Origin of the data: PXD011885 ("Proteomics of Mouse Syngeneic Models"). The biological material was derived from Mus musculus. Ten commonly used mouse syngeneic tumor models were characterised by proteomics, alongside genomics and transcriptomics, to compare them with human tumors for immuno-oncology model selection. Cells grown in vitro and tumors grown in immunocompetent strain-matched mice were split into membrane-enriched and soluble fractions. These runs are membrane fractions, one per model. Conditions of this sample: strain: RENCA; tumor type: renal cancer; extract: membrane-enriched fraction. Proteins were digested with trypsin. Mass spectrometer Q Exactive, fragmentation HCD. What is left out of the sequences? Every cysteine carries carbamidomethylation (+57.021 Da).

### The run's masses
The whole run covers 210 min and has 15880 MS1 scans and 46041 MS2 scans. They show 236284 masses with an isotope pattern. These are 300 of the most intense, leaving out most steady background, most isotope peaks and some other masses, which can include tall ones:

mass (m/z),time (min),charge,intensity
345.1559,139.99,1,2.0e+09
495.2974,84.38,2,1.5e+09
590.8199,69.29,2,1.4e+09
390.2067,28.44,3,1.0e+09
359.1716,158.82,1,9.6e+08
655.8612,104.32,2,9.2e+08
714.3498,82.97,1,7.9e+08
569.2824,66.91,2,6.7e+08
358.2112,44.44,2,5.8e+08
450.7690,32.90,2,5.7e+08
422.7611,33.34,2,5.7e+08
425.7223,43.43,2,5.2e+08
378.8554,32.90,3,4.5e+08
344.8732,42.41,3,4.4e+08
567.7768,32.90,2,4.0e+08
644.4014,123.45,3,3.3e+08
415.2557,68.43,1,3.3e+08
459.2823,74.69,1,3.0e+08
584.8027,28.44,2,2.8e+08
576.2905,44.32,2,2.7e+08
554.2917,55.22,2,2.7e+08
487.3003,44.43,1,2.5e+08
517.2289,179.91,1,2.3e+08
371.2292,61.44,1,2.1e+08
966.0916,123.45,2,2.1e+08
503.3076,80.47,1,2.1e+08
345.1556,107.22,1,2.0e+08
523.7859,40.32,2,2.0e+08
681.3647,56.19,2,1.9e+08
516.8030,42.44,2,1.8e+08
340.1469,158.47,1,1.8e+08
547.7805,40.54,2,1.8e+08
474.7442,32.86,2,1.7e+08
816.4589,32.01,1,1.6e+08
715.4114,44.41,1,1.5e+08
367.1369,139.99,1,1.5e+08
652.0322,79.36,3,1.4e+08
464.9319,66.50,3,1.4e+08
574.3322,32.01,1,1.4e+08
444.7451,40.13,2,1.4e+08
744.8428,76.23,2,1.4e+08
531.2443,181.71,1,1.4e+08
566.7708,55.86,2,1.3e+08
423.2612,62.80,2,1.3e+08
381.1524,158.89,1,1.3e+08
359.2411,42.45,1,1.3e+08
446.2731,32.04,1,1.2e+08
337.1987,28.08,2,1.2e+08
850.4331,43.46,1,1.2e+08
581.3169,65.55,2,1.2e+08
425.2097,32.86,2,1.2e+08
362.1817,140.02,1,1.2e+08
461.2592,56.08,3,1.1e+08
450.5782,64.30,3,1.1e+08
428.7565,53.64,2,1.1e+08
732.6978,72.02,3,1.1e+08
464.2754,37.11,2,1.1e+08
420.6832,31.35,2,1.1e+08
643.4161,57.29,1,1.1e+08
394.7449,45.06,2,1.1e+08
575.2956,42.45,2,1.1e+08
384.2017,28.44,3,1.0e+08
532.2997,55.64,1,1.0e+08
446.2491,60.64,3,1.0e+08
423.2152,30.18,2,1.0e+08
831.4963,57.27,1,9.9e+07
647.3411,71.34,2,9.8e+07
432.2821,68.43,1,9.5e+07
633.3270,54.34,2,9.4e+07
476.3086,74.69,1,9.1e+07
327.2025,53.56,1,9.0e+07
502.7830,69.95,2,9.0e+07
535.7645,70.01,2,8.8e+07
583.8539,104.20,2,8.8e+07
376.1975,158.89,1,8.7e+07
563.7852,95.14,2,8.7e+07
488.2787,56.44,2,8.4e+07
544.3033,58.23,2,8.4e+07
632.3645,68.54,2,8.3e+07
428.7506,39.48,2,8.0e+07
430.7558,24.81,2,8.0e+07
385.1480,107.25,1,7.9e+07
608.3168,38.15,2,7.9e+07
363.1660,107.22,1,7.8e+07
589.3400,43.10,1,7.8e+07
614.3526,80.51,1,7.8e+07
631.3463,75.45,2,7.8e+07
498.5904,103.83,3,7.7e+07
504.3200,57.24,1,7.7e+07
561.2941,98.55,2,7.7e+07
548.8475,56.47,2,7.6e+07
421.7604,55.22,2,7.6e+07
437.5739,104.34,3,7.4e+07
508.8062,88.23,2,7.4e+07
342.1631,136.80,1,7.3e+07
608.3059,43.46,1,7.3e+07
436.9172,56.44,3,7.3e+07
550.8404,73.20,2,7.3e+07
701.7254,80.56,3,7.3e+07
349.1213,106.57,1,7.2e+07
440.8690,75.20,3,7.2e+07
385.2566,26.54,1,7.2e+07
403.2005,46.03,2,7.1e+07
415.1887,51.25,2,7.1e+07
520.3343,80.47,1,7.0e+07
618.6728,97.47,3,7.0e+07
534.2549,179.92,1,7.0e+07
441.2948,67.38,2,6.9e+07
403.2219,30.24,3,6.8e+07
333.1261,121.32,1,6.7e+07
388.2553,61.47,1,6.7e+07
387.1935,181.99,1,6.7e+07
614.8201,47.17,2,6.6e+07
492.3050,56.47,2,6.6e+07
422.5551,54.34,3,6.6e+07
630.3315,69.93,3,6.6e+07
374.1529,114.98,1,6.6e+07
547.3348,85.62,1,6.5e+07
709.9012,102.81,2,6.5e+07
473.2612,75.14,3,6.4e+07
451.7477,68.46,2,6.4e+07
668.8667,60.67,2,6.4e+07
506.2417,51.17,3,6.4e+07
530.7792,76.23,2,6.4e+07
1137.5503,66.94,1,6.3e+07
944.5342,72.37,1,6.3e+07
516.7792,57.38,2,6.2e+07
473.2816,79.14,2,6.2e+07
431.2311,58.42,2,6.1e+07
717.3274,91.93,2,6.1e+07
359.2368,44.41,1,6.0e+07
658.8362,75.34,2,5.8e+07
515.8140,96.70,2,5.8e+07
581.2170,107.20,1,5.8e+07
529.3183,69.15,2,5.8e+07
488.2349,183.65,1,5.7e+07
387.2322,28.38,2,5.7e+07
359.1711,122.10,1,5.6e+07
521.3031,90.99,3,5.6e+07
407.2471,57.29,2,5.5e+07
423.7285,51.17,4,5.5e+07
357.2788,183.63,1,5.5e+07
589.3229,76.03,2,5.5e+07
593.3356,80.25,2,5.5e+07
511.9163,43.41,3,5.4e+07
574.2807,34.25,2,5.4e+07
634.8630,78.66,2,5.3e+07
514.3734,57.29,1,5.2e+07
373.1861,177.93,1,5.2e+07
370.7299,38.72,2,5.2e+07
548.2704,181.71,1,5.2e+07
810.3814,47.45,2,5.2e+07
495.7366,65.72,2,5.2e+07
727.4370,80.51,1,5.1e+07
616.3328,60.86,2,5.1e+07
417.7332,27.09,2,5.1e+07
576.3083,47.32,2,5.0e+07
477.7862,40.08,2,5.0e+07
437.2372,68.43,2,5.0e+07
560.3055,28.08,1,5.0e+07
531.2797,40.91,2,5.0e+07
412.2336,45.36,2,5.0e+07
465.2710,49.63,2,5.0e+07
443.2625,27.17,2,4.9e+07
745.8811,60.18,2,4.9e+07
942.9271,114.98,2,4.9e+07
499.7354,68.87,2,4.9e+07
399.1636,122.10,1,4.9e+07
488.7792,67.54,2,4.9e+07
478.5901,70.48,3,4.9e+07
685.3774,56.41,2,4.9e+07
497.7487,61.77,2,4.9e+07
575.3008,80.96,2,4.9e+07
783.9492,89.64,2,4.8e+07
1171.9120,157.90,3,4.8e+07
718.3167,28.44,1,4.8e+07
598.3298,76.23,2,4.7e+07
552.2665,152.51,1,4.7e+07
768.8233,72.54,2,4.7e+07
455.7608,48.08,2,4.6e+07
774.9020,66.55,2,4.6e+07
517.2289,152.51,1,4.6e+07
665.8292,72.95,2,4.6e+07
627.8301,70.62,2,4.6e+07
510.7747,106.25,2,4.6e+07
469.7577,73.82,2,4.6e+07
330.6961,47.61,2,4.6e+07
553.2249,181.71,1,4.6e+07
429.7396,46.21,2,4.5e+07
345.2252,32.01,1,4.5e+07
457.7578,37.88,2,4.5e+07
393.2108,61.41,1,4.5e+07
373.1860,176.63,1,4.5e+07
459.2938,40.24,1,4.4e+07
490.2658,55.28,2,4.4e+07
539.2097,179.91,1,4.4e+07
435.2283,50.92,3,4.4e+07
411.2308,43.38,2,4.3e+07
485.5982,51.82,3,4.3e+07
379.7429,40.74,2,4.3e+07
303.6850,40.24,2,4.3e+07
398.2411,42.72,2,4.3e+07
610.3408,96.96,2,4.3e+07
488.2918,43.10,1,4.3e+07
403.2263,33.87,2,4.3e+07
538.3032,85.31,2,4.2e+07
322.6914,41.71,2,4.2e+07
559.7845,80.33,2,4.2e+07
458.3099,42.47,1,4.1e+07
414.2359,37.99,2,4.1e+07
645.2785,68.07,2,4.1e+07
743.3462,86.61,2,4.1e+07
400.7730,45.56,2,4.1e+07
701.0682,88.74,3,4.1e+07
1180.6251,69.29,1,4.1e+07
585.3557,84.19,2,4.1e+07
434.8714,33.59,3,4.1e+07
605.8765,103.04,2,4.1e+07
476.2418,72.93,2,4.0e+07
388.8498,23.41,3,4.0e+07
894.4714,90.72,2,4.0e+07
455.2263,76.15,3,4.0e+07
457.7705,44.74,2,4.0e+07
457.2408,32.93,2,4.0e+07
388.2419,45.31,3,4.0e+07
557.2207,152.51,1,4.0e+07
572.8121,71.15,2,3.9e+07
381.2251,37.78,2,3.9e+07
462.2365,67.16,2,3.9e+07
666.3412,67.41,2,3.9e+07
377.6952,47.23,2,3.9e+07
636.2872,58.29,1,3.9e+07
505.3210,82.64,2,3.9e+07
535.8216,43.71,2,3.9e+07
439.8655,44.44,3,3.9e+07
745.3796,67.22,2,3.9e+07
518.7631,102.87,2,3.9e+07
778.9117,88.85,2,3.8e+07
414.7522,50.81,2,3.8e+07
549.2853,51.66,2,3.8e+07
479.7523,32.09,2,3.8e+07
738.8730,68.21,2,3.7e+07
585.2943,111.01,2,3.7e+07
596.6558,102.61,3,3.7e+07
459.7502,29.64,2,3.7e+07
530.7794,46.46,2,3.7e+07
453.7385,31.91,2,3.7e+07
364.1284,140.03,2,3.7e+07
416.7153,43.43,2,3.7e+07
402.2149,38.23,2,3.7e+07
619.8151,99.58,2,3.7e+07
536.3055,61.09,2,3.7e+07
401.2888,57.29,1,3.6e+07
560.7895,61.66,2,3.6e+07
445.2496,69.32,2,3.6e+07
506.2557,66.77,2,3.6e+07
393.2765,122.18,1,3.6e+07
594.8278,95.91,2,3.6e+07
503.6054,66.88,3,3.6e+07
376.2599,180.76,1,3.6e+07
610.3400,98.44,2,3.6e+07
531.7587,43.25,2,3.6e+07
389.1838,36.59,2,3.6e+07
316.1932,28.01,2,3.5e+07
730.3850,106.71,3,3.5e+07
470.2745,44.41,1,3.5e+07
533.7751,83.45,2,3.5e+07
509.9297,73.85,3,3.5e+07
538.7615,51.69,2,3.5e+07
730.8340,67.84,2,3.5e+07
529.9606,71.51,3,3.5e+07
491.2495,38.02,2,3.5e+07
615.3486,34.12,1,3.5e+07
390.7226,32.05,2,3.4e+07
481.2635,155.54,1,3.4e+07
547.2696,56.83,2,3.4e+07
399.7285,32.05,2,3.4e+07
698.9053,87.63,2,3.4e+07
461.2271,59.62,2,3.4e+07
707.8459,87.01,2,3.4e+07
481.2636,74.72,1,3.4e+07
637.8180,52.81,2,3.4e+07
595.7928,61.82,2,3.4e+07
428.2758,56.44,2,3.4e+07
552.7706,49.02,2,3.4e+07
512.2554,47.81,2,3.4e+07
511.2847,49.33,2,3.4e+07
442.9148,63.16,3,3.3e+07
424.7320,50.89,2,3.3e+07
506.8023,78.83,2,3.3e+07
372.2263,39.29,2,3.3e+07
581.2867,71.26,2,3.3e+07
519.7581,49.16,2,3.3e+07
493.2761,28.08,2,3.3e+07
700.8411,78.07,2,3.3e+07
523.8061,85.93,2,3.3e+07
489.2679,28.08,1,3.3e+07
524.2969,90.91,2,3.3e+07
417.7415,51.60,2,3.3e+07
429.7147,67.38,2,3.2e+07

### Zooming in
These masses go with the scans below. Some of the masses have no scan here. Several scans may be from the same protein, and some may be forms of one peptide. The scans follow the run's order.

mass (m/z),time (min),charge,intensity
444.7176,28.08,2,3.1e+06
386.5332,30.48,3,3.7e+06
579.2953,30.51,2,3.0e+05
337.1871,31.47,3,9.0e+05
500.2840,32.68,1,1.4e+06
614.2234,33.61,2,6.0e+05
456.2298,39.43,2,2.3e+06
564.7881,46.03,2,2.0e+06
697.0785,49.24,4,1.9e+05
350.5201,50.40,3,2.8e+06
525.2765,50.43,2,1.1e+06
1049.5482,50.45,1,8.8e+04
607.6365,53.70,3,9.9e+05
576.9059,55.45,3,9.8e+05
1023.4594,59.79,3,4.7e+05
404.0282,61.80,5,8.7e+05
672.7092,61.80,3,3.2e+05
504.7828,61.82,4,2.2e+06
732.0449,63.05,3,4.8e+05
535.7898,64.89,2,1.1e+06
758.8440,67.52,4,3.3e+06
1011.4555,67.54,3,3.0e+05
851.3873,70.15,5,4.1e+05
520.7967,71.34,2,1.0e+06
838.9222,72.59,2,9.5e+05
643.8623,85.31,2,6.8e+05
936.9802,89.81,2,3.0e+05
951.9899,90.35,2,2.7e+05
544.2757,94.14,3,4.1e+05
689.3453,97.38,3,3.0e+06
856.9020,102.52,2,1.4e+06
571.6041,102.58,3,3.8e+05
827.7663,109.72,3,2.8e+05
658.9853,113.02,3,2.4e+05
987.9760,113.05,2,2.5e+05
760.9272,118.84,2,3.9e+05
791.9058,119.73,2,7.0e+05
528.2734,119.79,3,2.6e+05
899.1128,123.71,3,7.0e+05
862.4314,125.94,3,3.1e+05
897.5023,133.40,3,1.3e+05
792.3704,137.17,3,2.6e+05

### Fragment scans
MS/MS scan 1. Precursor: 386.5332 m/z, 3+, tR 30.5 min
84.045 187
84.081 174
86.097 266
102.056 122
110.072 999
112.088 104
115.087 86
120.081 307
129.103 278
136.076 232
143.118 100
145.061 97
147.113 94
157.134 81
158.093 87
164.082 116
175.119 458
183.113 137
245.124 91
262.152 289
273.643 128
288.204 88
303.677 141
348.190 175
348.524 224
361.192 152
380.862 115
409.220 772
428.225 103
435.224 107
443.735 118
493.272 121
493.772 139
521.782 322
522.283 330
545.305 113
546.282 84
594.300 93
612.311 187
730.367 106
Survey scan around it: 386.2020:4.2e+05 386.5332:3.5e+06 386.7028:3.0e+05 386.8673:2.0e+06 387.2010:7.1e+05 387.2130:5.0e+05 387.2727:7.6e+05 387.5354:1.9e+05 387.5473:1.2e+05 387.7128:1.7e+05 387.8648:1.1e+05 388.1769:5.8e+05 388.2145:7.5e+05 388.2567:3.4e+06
Peak identities: 175.12 [y1+ +R] | 262.15 [y2+ +S] | 409.22 [y3+ +F] | 158.09 [y1-NH3+] | 245.12 [y2-NH3+] | 84.05 [Q-NH3 immonium] | 86.10 [L/I immonium] | 112.09 [R-NH3 immonium] | 120.08 [F immonium]
What it could be:
1. SSIWQFFSR [85%]

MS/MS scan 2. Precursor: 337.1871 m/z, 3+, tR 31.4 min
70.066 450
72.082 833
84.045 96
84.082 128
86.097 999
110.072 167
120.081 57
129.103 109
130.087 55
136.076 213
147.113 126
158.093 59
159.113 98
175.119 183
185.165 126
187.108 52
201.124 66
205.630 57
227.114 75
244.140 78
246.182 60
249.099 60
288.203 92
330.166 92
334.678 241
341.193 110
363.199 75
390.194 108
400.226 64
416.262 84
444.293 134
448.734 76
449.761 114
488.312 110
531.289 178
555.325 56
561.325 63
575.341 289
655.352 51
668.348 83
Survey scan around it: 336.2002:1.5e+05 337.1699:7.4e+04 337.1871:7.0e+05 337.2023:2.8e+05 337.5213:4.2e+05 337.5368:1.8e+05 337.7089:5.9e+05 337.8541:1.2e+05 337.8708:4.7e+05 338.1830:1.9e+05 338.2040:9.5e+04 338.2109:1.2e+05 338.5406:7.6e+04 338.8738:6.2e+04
Peak identities: 175.12 [y1+ +R] | 288.20 [y2+ +L] | 416.26 [y3+ +Q] | 531.29 [y4+ +D] | 668.35 [y5+ +H] | 334.68 [y5++] | 448.73 [y7++ +VE] | 158.09 [y1-NH3+] | 390.19 [y6-H2O++] | 185.17 [a2+] | 72.08 [V immonium] | 84.05 [E-H2O immonium] | 86.10 [L/I immonium] | 110.07 [H immonium]
What it could be:
1. LVEHDQLR [99%]

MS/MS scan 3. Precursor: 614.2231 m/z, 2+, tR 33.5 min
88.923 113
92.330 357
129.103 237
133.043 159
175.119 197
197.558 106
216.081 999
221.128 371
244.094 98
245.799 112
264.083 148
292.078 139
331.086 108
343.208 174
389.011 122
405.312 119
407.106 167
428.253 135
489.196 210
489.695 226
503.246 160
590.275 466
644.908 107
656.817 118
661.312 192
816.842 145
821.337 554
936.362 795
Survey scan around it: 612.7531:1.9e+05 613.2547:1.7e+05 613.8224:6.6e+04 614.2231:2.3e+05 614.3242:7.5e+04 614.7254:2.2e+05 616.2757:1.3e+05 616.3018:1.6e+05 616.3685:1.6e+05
Peak identities: 175.12 [y1+ +R] | 343.21 [y3+ +PA] | 503.25 [y4+ +C] | 590.28 [y5+ +S] | 661.31 [y6+ +A] | 821.34 [y7+ +C] | 936.36 [y8+ +D] | 292.08 [b2+ +CM] | 407.11 [b3+ +D] | 133.04 [a1+] | 264.08 [a2+]
What it could be:
1. CMDCASCPAR [99%]

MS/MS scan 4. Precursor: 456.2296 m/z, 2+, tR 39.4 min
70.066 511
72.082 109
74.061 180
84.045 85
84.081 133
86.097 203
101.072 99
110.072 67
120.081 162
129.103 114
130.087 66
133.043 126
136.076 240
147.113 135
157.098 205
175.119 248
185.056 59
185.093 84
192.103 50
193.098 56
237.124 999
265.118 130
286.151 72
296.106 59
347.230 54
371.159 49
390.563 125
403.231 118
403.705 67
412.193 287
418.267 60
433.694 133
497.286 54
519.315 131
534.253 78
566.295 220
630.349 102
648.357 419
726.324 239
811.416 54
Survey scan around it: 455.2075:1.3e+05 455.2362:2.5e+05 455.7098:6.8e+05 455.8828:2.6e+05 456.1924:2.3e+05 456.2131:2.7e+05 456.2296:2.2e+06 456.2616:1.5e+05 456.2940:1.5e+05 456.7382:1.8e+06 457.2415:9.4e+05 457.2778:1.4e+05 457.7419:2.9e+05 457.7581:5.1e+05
Peak identities: 175.12 [y1+ +R] | 534.25 [y4+ +TEE] | 265.12 [b2+ +TY] | 286.15 [y2-H2O+] | 74.06 [a1+] | 237.12 [a2+] | 84.05 [E-H2O immonium] | 86.10 [L/I immonium] | 136.08 [Y immonium]
What it could be:
1. TYITEER [90%]

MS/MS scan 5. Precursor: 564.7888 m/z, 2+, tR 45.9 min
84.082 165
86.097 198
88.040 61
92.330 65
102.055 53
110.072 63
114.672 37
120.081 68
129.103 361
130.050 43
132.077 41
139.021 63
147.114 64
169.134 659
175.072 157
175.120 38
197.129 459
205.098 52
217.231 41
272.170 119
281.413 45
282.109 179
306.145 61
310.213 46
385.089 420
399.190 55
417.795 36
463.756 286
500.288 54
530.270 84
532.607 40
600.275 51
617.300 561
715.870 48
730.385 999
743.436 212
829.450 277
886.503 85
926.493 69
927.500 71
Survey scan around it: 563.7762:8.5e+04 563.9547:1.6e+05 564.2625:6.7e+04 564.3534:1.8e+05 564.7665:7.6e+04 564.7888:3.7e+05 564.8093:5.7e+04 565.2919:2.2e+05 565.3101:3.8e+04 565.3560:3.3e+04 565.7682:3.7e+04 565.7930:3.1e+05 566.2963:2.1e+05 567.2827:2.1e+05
Peak identities: 175.12 [y1+ +R] | 272.17 [y2+ +P] | 530.27 [y5+ +NSG] | 617.30 [y6+ +S] | 730.39 [y7+ +L] | 829.45 [y8+ +V] | 926.49 [y9+ +P] | 463.76 [y9++] | 399.19 [b4+] | 600.28 [y6-NH3+] | 282.11 [b3-H2O+] | 88.04 [a1+] | 175.07 [a2+] | 169.13 [int PV-CO] | 197.13 [int PV] | 310.21 [int PVL] | 86.10 [L/I immonium] | 927.50 [y9+ isotope]
What it could be:
1. DSPVLSNSGPR [99%]

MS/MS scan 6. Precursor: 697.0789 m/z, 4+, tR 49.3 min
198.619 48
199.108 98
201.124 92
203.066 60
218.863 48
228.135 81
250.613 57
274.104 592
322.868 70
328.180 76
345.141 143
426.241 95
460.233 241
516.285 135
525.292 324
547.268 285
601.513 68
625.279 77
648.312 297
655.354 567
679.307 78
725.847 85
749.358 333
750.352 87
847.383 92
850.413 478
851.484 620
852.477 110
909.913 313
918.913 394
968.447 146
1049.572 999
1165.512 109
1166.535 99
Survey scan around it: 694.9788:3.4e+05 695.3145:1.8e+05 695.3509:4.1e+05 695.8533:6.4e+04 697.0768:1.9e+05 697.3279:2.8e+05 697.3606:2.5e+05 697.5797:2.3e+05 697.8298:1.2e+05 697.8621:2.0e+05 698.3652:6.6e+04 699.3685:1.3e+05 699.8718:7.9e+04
Peak identities: 460.23 [y4+] | 547.27 [y5+ +S] | 648.31 [y6+ +T] | 749.36 [y7+ +T] | 850.41 [y8+ +T] | 201.12 [b2+ +TV] | 918.91 [b19++] | 968.45 [b20++ +V] | 1165.51 [y24-NH3++] | 909.91 [b19-H2O++] | 274.10 [int GSE]
What it could be:
1. TVTHGSELAGHSSANQDSGVTTTSGPMR [90%]

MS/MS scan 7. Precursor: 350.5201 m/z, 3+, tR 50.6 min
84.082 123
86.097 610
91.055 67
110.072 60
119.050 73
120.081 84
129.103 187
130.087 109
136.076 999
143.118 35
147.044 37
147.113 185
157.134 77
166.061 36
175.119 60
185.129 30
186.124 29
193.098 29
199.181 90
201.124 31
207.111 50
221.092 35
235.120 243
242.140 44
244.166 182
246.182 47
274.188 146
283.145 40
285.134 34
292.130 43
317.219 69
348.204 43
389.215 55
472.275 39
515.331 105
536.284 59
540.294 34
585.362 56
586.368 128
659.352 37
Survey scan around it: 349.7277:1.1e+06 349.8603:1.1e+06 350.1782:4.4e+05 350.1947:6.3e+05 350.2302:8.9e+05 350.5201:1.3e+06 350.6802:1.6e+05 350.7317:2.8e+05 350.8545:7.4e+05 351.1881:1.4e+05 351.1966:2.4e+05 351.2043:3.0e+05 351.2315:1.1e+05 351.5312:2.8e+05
Peak identities: 147.11 [y1+ +K] | 659.35 [y5+] | 292.13 [b3+ +YAG] | 129.10 [y1-H2O+] | 130.09 [y1-NH3+] | 207.11 [a2+] | 84.08 [K-NH3 immonium] | 110.07 [H immonium] | 120.08 [F immonium] | 136.08 [Y immonium]
What it could be:
1. YAGVFHVEK [90%]

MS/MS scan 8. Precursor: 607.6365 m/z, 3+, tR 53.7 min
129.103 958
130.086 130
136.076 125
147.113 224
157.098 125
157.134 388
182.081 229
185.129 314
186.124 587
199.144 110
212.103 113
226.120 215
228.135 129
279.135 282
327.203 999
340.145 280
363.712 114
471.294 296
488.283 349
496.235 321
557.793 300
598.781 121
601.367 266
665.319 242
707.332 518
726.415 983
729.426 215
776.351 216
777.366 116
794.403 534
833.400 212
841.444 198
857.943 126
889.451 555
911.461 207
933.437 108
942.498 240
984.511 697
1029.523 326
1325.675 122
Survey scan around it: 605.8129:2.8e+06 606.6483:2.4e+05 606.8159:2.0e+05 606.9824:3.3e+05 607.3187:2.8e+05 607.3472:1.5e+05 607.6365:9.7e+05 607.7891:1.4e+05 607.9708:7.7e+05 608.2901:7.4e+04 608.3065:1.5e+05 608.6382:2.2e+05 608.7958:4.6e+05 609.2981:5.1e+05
Peak identities: 147.11 [y1+ +K] | 488.28 [y4+ +NQV] | 601.37 [y5+ +I] | 729.43 [y6+ +Q] | 889.45 [y7+ +C] | 557.79 [y9++ +PQ] | 1325.68 [y11+ +PN] | 157.10 [b2+ +GV] | 496.24 [b5+ +MAH] | 707.33 [b7+ +PN] | 130.09 [y1-NH3+] | 129.10 [a2+] | 340.15 [int MAH]
What it could be:
1. GVMAHPNPQCQINQVK [99%]

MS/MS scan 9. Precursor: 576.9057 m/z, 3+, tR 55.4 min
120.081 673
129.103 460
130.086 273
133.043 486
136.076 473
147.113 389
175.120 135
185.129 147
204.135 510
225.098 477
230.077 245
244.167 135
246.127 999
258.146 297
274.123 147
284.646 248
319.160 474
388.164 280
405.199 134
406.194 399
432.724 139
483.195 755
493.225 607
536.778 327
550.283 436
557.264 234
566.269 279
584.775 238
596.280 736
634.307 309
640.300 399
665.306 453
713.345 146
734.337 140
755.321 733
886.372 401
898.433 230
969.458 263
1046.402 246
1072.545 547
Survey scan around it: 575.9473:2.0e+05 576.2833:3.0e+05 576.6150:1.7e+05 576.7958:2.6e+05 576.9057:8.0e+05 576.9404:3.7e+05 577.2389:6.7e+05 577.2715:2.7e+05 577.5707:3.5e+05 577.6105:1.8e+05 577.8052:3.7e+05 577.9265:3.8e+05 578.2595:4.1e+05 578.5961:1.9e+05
Peak identities: 147.11 [y1+ +K] | 204.14 [y2+ +G] | 319.16 [y3+ +N[Deamidated]] | 406.19 [y4+ +S] | 493.23 [y5+ +S] | 640.30 [y6+ +F] | 755.32 [y7+ +D] | 1046.40 [y9+ +CM] | 225.10 [b2+ +SH] | 483.20 [b5+ +SGN] | 596.28 [b6+ +I] | 129.10 [y1-H2O+] | 130.09 [y1-NH3+] | 665.31 [b7-H2O+] | 120.08 [F immonium] | 133.04 [C(cam) immonium]
What it could be:
1. SHSGNISCMDFSSN[Deamidated]GK [98%]

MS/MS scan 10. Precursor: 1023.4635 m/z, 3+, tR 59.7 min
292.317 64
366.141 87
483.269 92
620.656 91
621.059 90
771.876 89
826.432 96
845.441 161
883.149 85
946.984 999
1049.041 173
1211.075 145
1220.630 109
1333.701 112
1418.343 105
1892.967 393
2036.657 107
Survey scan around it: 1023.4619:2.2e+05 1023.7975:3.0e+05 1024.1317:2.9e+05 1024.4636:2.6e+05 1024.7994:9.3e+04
Peak identities: 1892.97 [y17+] | 946.98 [y17++]
What it could be:
1. EPSETPDQCMTADETRNLQSVDM[Oxidation]KIGV at M+1 [25%]
2. EPSETPDQCM[Oxidation]TADETRNLQSVDMKIGV at M+1 [10%]
Positional isomers that this scan does not fully resolve.

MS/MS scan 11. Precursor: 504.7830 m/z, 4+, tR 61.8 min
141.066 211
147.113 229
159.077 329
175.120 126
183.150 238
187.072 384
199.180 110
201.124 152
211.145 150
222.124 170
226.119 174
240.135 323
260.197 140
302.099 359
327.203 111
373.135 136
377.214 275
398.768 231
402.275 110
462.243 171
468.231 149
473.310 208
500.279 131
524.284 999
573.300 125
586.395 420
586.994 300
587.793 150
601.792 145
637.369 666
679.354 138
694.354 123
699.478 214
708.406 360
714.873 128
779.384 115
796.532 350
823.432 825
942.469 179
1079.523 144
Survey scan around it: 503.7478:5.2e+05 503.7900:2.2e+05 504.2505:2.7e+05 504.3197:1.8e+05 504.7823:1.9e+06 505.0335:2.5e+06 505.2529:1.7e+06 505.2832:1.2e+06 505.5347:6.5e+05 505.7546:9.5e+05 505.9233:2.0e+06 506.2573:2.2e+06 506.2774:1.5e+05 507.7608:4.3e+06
Peak identities: 147.11 [y1+ +K] | 260.20 [y2+ +L] | 402.28 [y4+ +AA] | 473.31 [y5+ +A] | 586.40 [y6+ +L] | 699.48 [y7+ +L] | 796.53 [y8+ +P] | 398.77 [y8++] | 586.99 [y16+++] | 240.14 [b2-H2O+] | 601.79 [b10-H2O++] | 327.20 [a3+] | 500.28 [p-H2O++++]
What it could be:
1. EKPQQHSFTHPLLAAALK [90%]

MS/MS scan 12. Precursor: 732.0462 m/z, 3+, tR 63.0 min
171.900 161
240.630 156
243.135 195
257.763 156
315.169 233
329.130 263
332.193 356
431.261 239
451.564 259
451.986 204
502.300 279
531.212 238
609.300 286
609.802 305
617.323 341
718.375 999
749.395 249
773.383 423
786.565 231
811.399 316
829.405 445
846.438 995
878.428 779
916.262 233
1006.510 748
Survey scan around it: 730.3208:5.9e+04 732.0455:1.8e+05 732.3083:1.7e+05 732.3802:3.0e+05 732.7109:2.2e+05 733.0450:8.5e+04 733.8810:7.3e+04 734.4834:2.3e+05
Peak identities: 332.19 [y3+ +NAK] | 431.26 [y4+ +V] | 502.30 [y5+ +A] | 617.32 [y6+ +D] | 718.38 [y7+ +T] | 846.44 [y8+ +Q] | 243.14 [b2+ +LE] | 749.40 [b6+] | 878.43 [b7+ +E] | 1006.51 [b8+ +Q] | 315.17 [y3-NH3+] | 829.41 [y8-NH3+] | 609.30 [b10-H2O++] | 609.80 [b10-NH3++]
What it could be:
1. LELHQQEQQTLQTDAVNAK [99%]

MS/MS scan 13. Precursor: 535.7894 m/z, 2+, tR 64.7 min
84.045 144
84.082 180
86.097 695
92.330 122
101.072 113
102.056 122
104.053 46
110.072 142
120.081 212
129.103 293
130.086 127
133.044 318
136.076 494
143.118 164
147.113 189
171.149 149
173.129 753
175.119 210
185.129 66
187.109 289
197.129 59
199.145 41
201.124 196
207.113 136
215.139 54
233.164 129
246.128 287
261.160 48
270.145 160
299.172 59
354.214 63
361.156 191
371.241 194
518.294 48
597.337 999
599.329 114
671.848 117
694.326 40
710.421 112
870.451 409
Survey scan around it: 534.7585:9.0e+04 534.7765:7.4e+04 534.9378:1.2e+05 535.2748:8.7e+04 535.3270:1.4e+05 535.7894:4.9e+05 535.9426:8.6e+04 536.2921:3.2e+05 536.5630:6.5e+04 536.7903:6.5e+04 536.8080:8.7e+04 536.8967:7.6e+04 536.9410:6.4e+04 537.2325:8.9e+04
Peak identities: 175.12 [y1+ +R] | 371.24 [y3+ +PV] | 597.34 [y5+ +PE] | 299.17 [y5++] | 710.42 [y6+ +I] | 870.45 [y7+ +C] | 201.12 [b2+ +TV] | 361.16 [b3+ +C] | 354.21 [y3-NH3+] | 173.13 [a2+] | 197.13 [int PV] | 84.05 [E-H2O immonium] | 86.10 [L/I immonium] | 102.06 [E immonium] | 133.04 [C(cam) immonium]
What it could be:
1. TVCIPEPVR [99%]

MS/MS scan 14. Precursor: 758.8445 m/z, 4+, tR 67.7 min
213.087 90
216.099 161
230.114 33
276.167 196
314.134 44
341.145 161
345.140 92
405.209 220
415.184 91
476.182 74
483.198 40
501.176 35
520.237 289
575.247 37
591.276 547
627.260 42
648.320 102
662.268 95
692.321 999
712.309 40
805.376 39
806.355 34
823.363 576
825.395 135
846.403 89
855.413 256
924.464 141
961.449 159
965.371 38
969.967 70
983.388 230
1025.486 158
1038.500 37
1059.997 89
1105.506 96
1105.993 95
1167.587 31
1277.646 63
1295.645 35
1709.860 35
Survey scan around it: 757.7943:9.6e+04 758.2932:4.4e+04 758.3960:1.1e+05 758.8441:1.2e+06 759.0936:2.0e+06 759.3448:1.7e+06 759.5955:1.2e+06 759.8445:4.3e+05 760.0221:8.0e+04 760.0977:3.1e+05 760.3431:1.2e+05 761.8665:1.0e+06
Peak identities: 276.17 [y2+ +TR] | 405.21 [y3+ +E] | 520.24 [y4+ +D] | 591.28 [y5+ +A] | 692.32 [y6+ +T] | 823.36 [y7+ +M] | 983.39 [y8+ +C] | 662.27 [y11++ +PDQ] | 216.10 [b2+ +SQ] | 345.14 [b3+ +E] | 476.18 [b4+ +M] | 575.25 [b5+ +V] | 712.31 [b6+ +H] | 825.40 [b7+ +L] | 924.46 [b8+ +V] | 1038.50 [b9+ +N] | 1295.65 [b11+ +KE] | 648.32 [b11++] | 855.41 [b15++] | 961.45 [b17++ +PD] | 1025.49 [b18++ +Q] | 1105.51 [b19++ +C] | 965.37 [y8-H2O+] | 483.20 [y8-H2O++] | 1277.65 [b11-H2O+] | 846.40 [b15-H2O++] | 213.09 [int PD] | 314.13 [int EPS] | 341.15 [int PDQ] | 415.18 [int PSET] | 501.18 [int PDQC] | 627.26 [int PSETPD]
What it could be:
1. SQEMVHLVNKEPSETPDQCMTADETR [99%]

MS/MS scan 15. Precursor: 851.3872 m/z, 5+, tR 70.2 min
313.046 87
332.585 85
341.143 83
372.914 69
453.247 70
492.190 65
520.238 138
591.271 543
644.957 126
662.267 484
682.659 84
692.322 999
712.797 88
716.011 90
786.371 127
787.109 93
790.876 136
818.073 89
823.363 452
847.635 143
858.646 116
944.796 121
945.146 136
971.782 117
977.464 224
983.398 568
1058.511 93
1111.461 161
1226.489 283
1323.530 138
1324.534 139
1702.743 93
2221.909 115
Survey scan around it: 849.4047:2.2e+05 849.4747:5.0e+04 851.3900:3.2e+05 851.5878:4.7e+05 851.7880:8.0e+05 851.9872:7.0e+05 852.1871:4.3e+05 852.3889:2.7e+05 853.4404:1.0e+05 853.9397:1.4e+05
Peak identities: 520.24 [y4+] | 591.27 [y5+ +A] | 692.32 [y6+ +T] | 823.36 [y7+ +M] | 983.40 [y8+ +C] | 492.19 [y8++] | 1111.46 [y9+ +Q] | 1226.49 [y10+ +D] | 1323.53 [y11+ +P] | 662.27 [y11++] | 712.80 [y12++ +T] | 977.46 [b26+++] | 1324.53 [y11+ isotope]
What it could be:
1. KPSELNGEASKSQEMVHLVNKEPS[Phospho]ETPDQCMTADETR [20%]
2. KPS[Phospho]ELNGEASKSQEMVHLVNKEPSETPDQCMTADETR [20%]
3. KPSELNGEASKS[Phospho]QEMVHLVNKEPSETPDQCMTADETR [15%]
4. KPSELNGEAS[Phospho]KSQEMVHLVNKEPSETPDQCMTADETR [15%]
Positional isomers that this scan does not fully resolve.

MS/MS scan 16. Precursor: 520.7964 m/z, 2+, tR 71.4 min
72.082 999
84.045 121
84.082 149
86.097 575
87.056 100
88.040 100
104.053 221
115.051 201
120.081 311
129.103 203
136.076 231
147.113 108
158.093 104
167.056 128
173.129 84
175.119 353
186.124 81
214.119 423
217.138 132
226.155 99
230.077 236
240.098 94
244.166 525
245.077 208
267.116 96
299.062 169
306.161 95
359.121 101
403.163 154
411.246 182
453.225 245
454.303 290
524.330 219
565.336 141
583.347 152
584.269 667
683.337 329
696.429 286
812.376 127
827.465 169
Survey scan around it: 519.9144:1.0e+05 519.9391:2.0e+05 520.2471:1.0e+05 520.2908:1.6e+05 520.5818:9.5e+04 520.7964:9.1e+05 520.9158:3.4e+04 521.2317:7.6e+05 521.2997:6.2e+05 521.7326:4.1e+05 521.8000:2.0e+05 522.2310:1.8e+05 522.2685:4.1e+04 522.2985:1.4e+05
Peak identities: 147.11 [y1+ +K] | 244.17 [y2+ +P] | 454.30 [y4+ +PL] | 583.35 [y5+ +E] | 696.43 [y6+ +I] | 827.47 [y7+ +M] | 115.05 [b2+ +GG] | 214.12 [b3+ +V] | 129.10 [y1-H2O+] | 226.16 [y2-H2O+] | 565.34 [y5-H2O+] | 87.06 [a2+] | 186.12 [a3+] | 72.08 [V immonium] | 84.05 [E-H2O immonium] | 84.08 [K-NH3 immonium] | 86.10 [L/I immonium] | 104.05 [M immonium]
What it could be:
1. GGVMIEPLPK [99%]
Likely interfering peptide: GGDEVMFMR/2 at m/z 521.23, with 175.12 [y1+] | 230.08 [b3+] | 306.16 [y2+] | 359.12 [b4+] | 453.23 [y3+] | 584.27 [y4+] | 683.34 [y5+] | 812.38 [y6+]

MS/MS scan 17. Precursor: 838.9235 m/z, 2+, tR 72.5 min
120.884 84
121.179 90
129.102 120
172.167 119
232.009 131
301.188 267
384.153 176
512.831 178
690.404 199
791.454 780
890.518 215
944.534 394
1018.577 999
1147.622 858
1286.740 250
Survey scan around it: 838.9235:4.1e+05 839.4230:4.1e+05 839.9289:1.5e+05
Peak identities: 690.40 [y6+] | 791.45 [y7+ +T] | 890.52 [y8+ +V] | 1018.58 [y10+ +GA] | 1147.62 [y11+ +E] | 129.10 [y1-H2O+] | 944.53 [y9-NH3+] | 384.15 [b4-H2O+]
What it could be:
1. DGTQQEGAVTSTELLK [90%]

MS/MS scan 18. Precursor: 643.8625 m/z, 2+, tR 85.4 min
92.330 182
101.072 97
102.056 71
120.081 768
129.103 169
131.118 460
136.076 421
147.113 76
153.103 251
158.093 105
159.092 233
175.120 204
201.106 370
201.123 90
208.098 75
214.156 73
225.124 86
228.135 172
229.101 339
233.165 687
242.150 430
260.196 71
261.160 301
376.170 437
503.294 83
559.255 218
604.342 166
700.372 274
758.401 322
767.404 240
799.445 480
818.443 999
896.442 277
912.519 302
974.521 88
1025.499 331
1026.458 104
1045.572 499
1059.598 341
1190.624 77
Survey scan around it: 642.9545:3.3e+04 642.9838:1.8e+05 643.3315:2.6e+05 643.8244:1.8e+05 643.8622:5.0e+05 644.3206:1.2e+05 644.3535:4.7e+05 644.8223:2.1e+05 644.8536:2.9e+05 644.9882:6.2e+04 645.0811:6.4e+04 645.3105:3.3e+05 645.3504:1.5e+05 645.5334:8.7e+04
Peak identities: 147.11 [y1+ +K] | 260.20 [y2+ +L] | 818.44 [y7+] | 974.52 [y9+ +GV] | 1045.57 [y10+ +A] | 242.15 [b2+ +LQ] | 129.10 [y1-H2O+] | 225.12 [b2-NH3+] | 767.40 [b8-NH3+] | 214.16 [a2+] | 228.14 [int AGV] | 559.26 [int PAFQD] | 101.07 [Q immonium] | 120.08 [F immonium]
What it could be:
1. LQAGVPAFQDLK [90%]
Likely interfering peptide: PMFIVNTNVPR/2 at m/z 644.35, with 175.12 [y1+] | 229.10 [b2+] | 376.17 [b3+] | 700.37 [y6+] | 799.45 [y7+] | 1059.60 [y9+]

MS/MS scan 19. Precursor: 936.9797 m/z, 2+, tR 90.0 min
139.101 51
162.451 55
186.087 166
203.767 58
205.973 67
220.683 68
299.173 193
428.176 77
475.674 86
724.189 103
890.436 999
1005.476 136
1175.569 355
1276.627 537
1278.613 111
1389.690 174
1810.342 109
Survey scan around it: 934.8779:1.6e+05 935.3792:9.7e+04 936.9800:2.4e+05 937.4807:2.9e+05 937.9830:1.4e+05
Peak identities: 890.44 [y8+] | 1005.48 [y9+ +D] | 1175.57 [y11+ +GL] | 1276.63 [y12+ +T] | 1389.69 [y13+ +I] | 186.09 [b2+ +GQ] | 299.17 [b3+ +L]
What it could be:
1. GQLGQITGLDPAGPEYTR [90%]

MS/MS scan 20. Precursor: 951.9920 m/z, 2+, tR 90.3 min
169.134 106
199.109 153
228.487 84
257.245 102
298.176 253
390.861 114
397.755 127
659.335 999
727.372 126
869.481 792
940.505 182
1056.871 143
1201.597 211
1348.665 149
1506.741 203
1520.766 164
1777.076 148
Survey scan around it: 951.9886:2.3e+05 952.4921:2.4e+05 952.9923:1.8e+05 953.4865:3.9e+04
Peak identities: 659.34 [y6+] | 869.48 [y8+ +PL] | 940.51 [y9+ +A] | 1201.60 [y11+ +CT] | 1348.67 [y12+ +F] | 1506.74 [y14+ +GT] | 199.11 [b2+ +TP] | 298.18 [b3+ +V]
What it could be:
1. TPVVGTFCTAPLPVNDSK [90%]

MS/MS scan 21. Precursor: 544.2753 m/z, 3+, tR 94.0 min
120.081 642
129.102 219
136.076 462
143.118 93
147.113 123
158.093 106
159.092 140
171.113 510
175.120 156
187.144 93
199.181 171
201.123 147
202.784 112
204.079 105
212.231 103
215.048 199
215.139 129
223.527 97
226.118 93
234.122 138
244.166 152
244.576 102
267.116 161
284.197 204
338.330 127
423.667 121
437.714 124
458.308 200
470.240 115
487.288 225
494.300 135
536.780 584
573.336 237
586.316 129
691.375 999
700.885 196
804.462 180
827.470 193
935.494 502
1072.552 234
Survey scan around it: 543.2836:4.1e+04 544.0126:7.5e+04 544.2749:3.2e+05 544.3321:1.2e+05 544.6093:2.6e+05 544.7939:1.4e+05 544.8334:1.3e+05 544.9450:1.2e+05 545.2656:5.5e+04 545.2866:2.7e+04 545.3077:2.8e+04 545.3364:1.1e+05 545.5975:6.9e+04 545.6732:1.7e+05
Peak identities: 175.12 [y1+ +R] | 458.31 [y4+ +AVI] | 573.34 [y5+ +D] | 935.49 [y8+ +NFT] | 1072.55 [y9+ +H] | 536.78 [y9++] | 586.32 [y10++ +V] | 158.09 [y1-NH3+] | 204.08 [a2+] | 143.12 [int AV-CO] | 171.11 [int AV] | 284.20 [int AVI] | 120.08 [F immonium]
What it could be:
1. ACDLVHNFTDAVIR [90%]

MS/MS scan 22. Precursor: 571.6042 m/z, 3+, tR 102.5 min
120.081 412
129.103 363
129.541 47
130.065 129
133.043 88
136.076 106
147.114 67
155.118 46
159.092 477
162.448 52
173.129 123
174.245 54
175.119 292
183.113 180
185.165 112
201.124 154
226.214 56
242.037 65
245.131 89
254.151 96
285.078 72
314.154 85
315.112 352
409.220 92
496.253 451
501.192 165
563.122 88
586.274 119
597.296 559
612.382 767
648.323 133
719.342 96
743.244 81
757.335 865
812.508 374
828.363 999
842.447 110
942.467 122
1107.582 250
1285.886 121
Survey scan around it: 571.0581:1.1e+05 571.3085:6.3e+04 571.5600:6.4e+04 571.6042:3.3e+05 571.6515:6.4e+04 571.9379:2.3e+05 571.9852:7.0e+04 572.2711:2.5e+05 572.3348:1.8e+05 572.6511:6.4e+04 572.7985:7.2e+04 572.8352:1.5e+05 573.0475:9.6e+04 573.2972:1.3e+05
Peak identities: 175.12 [y1+ +R] | 409.22 [y3+ +FS] | 496.25 [y4+ +S] | 597.30 [y5+ +T] | 757.34 [y6+ +C] | 828.36 [y7+ +A] | 201.12 [b2+ +LS] | 586.27 [b6+] | 183.11 [b2-H2O+] | 254.15 [b3-H2O+] | 173.13 [a2+] | 315.11 [int PGC] | 501.19 [int PGCW] | 120.08 [F immonium] | 133.04 [C(cam) immonium] | 159.09 [W immonium]
What it could be:
1. LSAPGCWLACTSFSR [99%]

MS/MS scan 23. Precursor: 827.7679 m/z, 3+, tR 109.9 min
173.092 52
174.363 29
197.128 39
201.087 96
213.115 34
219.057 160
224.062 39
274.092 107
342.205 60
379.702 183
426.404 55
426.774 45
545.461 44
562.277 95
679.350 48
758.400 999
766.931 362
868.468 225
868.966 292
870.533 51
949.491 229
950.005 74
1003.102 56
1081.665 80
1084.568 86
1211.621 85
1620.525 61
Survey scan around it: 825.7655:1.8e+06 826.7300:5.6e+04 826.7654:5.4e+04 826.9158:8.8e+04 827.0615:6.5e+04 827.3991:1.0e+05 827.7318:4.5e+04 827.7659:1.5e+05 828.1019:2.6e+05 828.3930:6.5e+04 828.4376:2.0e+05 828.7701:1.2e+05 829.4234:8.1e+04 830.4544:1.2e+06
Peak identities: 562.28 [y4+] | 758.40 [y6+ +PV] | 379.70 [y6++] | 679.35 [y13++] | 1084.57 [y21++] | 201.09 [b2+ +AE] | 173.09 [a2+] | 197.13 [int PV]
What it could be:
1. AELPPPYTAIASPGTSGIPVINCR [90%]

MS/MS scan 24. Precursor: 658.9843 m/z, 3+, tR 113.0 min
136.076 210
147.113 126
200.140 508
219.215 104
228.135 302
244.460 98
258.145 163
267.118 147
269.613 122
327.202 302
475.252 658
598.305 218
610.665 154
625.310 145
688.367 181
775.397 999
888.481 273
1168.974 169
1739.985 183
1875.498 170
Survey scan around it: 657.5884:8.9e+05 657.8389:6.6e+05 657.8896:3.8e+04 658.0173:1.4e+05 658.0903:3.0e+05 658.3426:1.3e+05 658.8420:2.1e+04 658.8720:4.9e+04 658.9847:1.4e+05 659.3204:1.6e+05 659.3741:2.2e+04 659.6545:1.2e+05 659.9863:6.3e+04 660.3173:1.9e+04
Peak identities: 147.11 [y1+ +K] | 475.25 [y5+] | 688.37 [y7+ +NV] | 775.40 [y8+ +S] | 888.48 [y9+ +L] | 228.14 [b2+ +NL] | 327.20 [b3+ +V] | 258.15 [y2-H2O+] | 200.14 [a2+] | 136.08 [Y immonium]
What it could be:
1. NLVYMYGDMLSNVGAAEK [90%]

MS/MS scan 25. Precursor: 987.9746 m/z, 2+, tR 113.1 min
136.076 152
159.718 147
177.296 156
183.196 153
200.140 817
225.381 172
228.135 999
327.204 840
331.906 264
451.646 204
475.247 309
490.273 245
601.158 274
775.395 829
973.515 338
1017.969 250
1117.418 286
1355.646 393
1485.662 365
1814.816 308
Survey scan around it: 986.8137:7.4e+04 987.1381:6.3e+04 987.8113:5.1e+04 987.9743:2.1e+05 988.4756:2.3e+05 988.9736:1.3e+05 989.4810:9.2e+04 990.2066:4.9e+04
Same neutral mass as scan 24, at another charge and at about the same time. Recurring here: that scan's b2+, b3+, y5+ and y8+.
Peak identities: 475.25 [y5+] | 775.40 [y8+ +SNV] | 1485.66 [y14+] | 228.14 [b2+ +NL] | 327.20 [b3+ +V] | 490.27 [b4+ +Y] | 200.14 [a2+] | 136.08 [Y immonium]
What it could be:
1. NLVYMYGDMLSNVGAAEK [90%]

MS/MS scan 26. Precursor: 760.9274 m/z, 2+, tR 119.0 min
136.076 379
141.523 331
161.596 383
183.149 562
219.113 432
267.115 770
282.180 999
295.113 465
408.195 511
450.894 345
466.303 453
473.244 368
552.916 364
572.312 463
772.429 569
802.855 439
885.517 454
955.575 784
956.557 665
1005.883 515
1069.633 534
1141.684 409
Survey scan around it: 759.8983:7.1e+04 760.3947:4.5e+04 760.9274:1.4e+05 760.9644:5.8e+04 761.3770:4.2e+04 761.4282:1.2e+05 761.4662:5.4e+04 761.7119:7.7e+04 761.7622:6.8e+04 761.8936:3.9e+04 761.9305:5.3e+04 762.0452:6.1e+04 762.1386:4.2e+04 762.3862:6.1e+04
Peak identities: 955.58 [y9+] | 295.11 [b2+ +YM] | 408.20 [b3+ +L] | 267.12 [a2+] | 136.08 [Y immonium]
What it could be:
1. YMLASPDVASILLK [60%]

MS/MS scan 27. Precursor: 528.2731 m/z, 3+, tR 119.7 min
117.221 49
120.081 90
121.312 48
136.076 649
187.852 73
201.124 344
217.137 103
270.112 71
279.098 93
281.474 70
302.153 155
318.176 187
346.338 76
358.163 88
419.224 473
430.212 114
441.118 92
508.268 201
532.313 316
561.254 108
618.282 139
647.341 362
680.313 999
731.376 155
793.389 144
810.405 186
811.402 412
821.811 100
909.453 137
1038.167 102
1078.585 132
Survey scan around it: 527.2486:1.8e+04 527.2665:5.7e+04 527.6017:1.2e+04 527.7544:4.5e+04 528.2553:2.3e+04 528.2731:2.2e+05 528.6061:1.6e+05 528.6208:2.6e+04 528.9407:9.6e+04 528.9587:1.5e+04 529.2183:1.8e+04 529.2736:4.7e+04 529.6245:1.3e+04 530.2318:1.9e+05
Peak identities: 318.18 [y3+ +NGK] | 419.22 [y4+ +T] | 532.31 [y5+ +I] | 647.34 [y6+ +D] | 810.41 [y7+ +Y] | 909.45 [y8+ +V] | 430.21 [b5+] | 561.25 [b6+ +M] | 279.10 [int YD] | 302.15 [int MGI] | 136.08 [Y immonium]
What it could be:
1. GAMGIMLVYDITNGK [99%]

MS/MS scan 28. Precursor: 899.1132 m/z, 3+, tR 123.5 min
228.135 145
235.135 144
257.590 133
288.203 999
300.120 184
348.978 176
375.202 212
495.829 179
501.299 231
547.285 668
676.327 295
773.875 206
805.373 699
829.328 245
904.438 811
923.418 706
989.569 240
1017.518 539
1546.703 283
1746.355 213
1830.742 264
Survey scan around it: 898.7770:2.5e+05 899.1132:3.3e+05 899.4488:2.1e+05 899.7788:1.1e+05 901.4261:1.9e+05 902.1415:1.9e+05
Peak identities: 288.20 [y2+ +IR] | 547.29 [y5+ +GSD] | 676.33 [y6+ +E] | 805.37 [y7+ +E] | 904.44 [y8+ +V] | 1017.52 [y9+ +L] | 1546.70 [y14+] | 923.42 [y17++ +PSD] | 228.14 [b2+ +VQ] | 375.20 [b3+ +F] | 300.12 [int PSD]
What it could be:
1. VQFLLFTPSDPSCGQLVEEGSDIR at M+1 [90%]

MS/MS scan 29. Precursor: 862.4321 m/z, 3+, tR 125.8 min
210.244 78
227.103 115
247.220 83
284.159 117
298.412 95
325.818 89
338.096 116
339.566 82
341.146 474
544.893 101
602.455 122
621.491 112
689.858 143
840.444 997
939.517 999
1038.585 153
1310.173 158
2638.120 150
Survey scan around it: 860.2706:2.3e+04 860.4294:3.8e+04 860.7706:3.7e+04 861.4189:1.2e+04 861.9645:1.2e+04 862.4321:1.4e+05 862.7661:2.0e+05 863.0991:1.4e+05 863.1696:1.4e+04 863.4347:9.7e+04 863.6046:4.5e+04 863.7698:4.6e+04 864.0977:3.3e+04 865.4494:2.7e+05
Peak identities: 840.44 [y8+] | 939.52 [y9+ +V] | 1038.59 [y10+ +V] | 689.86 [y13++ +PEN] | 284.16 [b3-H2O+] | 227.10 [int PE] | 341.15 [int PEN]
What it could be:
1. TSLLSELCSESPENVVSTTGFSIK [60%]

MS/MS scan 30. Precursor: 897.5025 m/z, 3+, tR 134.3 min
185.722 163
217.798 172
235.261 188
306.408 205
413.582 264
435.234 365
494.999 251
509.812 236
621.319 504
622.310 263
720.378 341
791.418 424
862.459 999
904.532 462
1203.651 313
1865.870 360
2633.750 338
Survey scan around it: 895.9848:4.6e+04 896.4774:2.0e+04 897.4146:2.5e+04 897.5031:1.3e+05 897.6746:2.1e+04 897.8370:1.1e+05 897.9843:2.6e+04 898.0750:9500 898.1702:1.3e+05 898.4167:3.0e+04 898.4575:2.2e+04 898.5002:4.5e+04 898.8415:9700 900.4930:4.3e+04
Peak identities: 435.23 [y3+ +PYR] | 621.32 [y4+ +W] | 720.38 [y5+ +V] | 791.42 [y6+ +A] | 862.46 [y7+ +A] | 1203.65 [y10+ +ELV] | 904.53 [b10+]
What it could be:
1. LRPGLAAGPALIANGDELVAAVWPYR [90%]

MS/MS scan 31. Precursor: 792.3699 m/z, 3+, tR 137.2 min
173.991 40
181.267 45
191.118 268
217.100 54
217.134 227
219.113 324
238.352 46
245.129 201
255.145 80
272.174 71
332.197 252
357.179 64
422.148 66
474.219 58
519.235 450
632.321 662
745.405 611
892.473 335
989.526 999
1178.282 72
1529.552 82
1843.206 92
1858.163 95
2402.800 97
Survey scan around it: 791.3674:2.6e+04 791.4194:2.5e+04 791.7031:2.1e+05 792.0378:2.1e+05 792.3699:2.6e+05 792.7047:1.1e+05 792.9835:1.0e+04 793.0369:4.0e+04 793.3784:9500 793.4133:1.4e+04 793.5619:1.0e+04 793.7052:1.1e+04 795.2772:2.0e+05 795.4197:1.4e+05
Peak identities: 272.17 [y2+ +PR] | 519.24 [y4+ +SC] | 632.32 [y5+ +L] | 745.41 [y6+ +L] | 892.47 [y7+ +F] | 989.53 [y8+ +P] | 219.11 [b2+ +AF] | 332.20 [b3+ +L] | 255.15 [y2-NH3+] | 191.12 [a2+] | 217.13 [int PF-CO] | 245.13 [int PF] | 357.18 [int LAGD] | 422.15 [int CFN]
What it could be:
1. AFLAGDCLDCFNPFLLSCPR at M+2 [85%]

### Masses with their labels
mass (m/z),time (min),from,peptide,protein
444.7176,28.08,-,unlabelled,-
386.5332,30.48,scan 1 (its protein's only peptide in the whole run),SSIWQFFSR,Spag9 (rests on one peptide)
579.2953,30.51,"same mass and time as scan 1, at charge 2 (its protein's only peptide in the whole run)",SSIWQFFSR,Spag9 (rests on one peptide)
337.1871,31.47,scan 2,LVEHDQLR,Tap2
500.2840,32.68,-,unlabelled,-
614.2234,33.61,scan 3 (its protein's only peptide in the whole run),CMDCASCPAR,Tnfrsf12a (rests on one peptide)
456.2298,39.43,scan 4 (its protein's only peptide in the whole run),TYITEER,Mga (rests on one peptide)
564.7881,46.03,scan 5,DSPVLSNSGPR,Atp13a1
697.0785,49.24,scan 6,TVTHGSELAGHSSANQDSGVTTTSGPMR,Cd44
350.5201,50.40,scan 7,YAGVFHVEK,Cd44
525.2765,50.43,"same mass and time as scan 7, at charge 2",YAGVFHVEK,Cd44
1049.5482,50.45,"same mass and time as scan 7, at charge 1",YAGVFHVEK,Cd44
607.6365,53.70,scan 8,GVMAHPNPQCQINQVK,Pla1a
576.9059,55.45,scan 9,SHSGNISCMDFSSN[Deamidated]GK,Tbl2
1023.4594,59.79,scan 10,EPSETPDQCMTADETRNLQSVDM[Oxidation]KIGV at M+1 (only a guess),"Cd44, if the peptide is right"
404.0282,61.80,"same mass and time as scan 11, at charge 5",EKPQQHSFTHPLLAAALK,Tbl2
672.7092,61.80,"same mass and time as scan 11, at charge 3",EKPQQHSFTHPLLAAALK,Tbl2
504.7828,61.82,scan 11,EKPQQHSFTHPLLAAALK,Tbl2
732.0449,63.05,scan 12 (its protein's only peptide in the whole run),LELHQQEQQTLQTDAVNAK,Tmcc3 (rests on one peptide)
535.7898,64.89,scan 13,TVCIPEPVR,Pla1a
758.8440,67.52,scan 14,SQEMVHLVNKEPSETPDQCMTADETR,Cd44
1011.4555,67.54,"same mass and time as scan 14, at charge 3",SQEMVHLVNKEPSETPDQCMTADETR,Cd44
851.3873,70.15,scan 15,KPSELNGEASKSQEMVHLVNKEPS[Phospho]ETPDQCMTADETR (only a guess),"Cd44, if the peptide is right"
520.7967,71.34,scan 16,GGVMIEPLPK,Pla1a
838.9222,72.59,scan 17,DGTQQEGAVTSTELLK,Kirrel1
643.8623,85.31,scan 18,LQAGVPAFQDLK,Pla1a
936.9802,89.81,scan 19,GQLGQITGLDPAGPEYTR,Pla1a
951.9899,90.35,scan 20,TPVVGTFCTAPLPVNDSK,Pla1a
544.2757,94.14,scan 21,ACDLVHNFTDAVIR,Cyp4f16
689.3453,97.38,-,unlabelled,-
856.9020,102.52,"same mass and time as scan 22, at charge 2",LSAPGCWLACTSFSR,Plp2
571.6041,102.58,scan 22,LSAPGCWLACTSFSR,Plp2
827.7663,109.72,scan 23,AELPPPYTAIASPGTSGIPVINCR,Pip4p2
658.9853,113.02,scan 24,NLVYMYGDMLSNVGAAEK,Tap2
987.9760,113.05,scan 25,NLVYMYGDMLSNVGAAEK,Tap2
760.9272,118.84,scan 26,YMLASPDVASILLK (uncertain),"Slc5a3, if the peptide is right"
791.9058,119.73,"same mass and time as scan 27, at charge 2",GAMGIMLVYDITNGK,Rab10
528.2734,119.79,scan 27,GAMGIMLVYDITNGK,Rab10
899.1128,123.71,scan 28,VQFLLFTPSDPSCGQLVEEGSDIR at M+1,Pla1a
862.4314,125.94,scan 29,TSLLSELCSESPENVVSTTGFSIK (uncertain),"Arl15, if the peptide is right"
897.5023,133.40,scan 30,LRPGLAAGPALIANGDELVAAVWPYR,Atp13a1
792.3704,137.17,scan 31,AFLAGDCLDCFNPFLLSCPR at M+2,Pla1a

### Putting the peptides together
- Scans 2, 24 and 25: 2 peptides of Antigen peptide transporter 2 (Tap2, P36371). These scans cover residues 424-441 and 679-686 of its 702 residues.
- Scans 5 and 30: 2 peptides of Endoplasmic reticulum transmembrane helix translocase (Atp13a1, Q9EPE9). These scans cover residues 29-54 and 895-905 of its 1200 residues.
- Scans 6, 7 and 14: 3 peptides of CD44 antigen (Cd44, P15379). These scans cover residues 32-40, 652-679 and 742-767 of its 778 residues. Scans 10 and 15 may belong here too.
- Scans 8, 13, 16, 18, 19, 20, 28 and 31: 8 peptides of Phospholipase A1 member A (Pla1a, Q8VI78). These scans cover residues 51-74, 181-198, 287-306, 313-322, 383-398, 413-430 and 432-452 of its 456 residues.
- Scans 9 and 11: 2 peptides of Transducin beta-like protein 2 (Tbl2, Q9R099). These scans cover residues 66-99 of its 442 residues.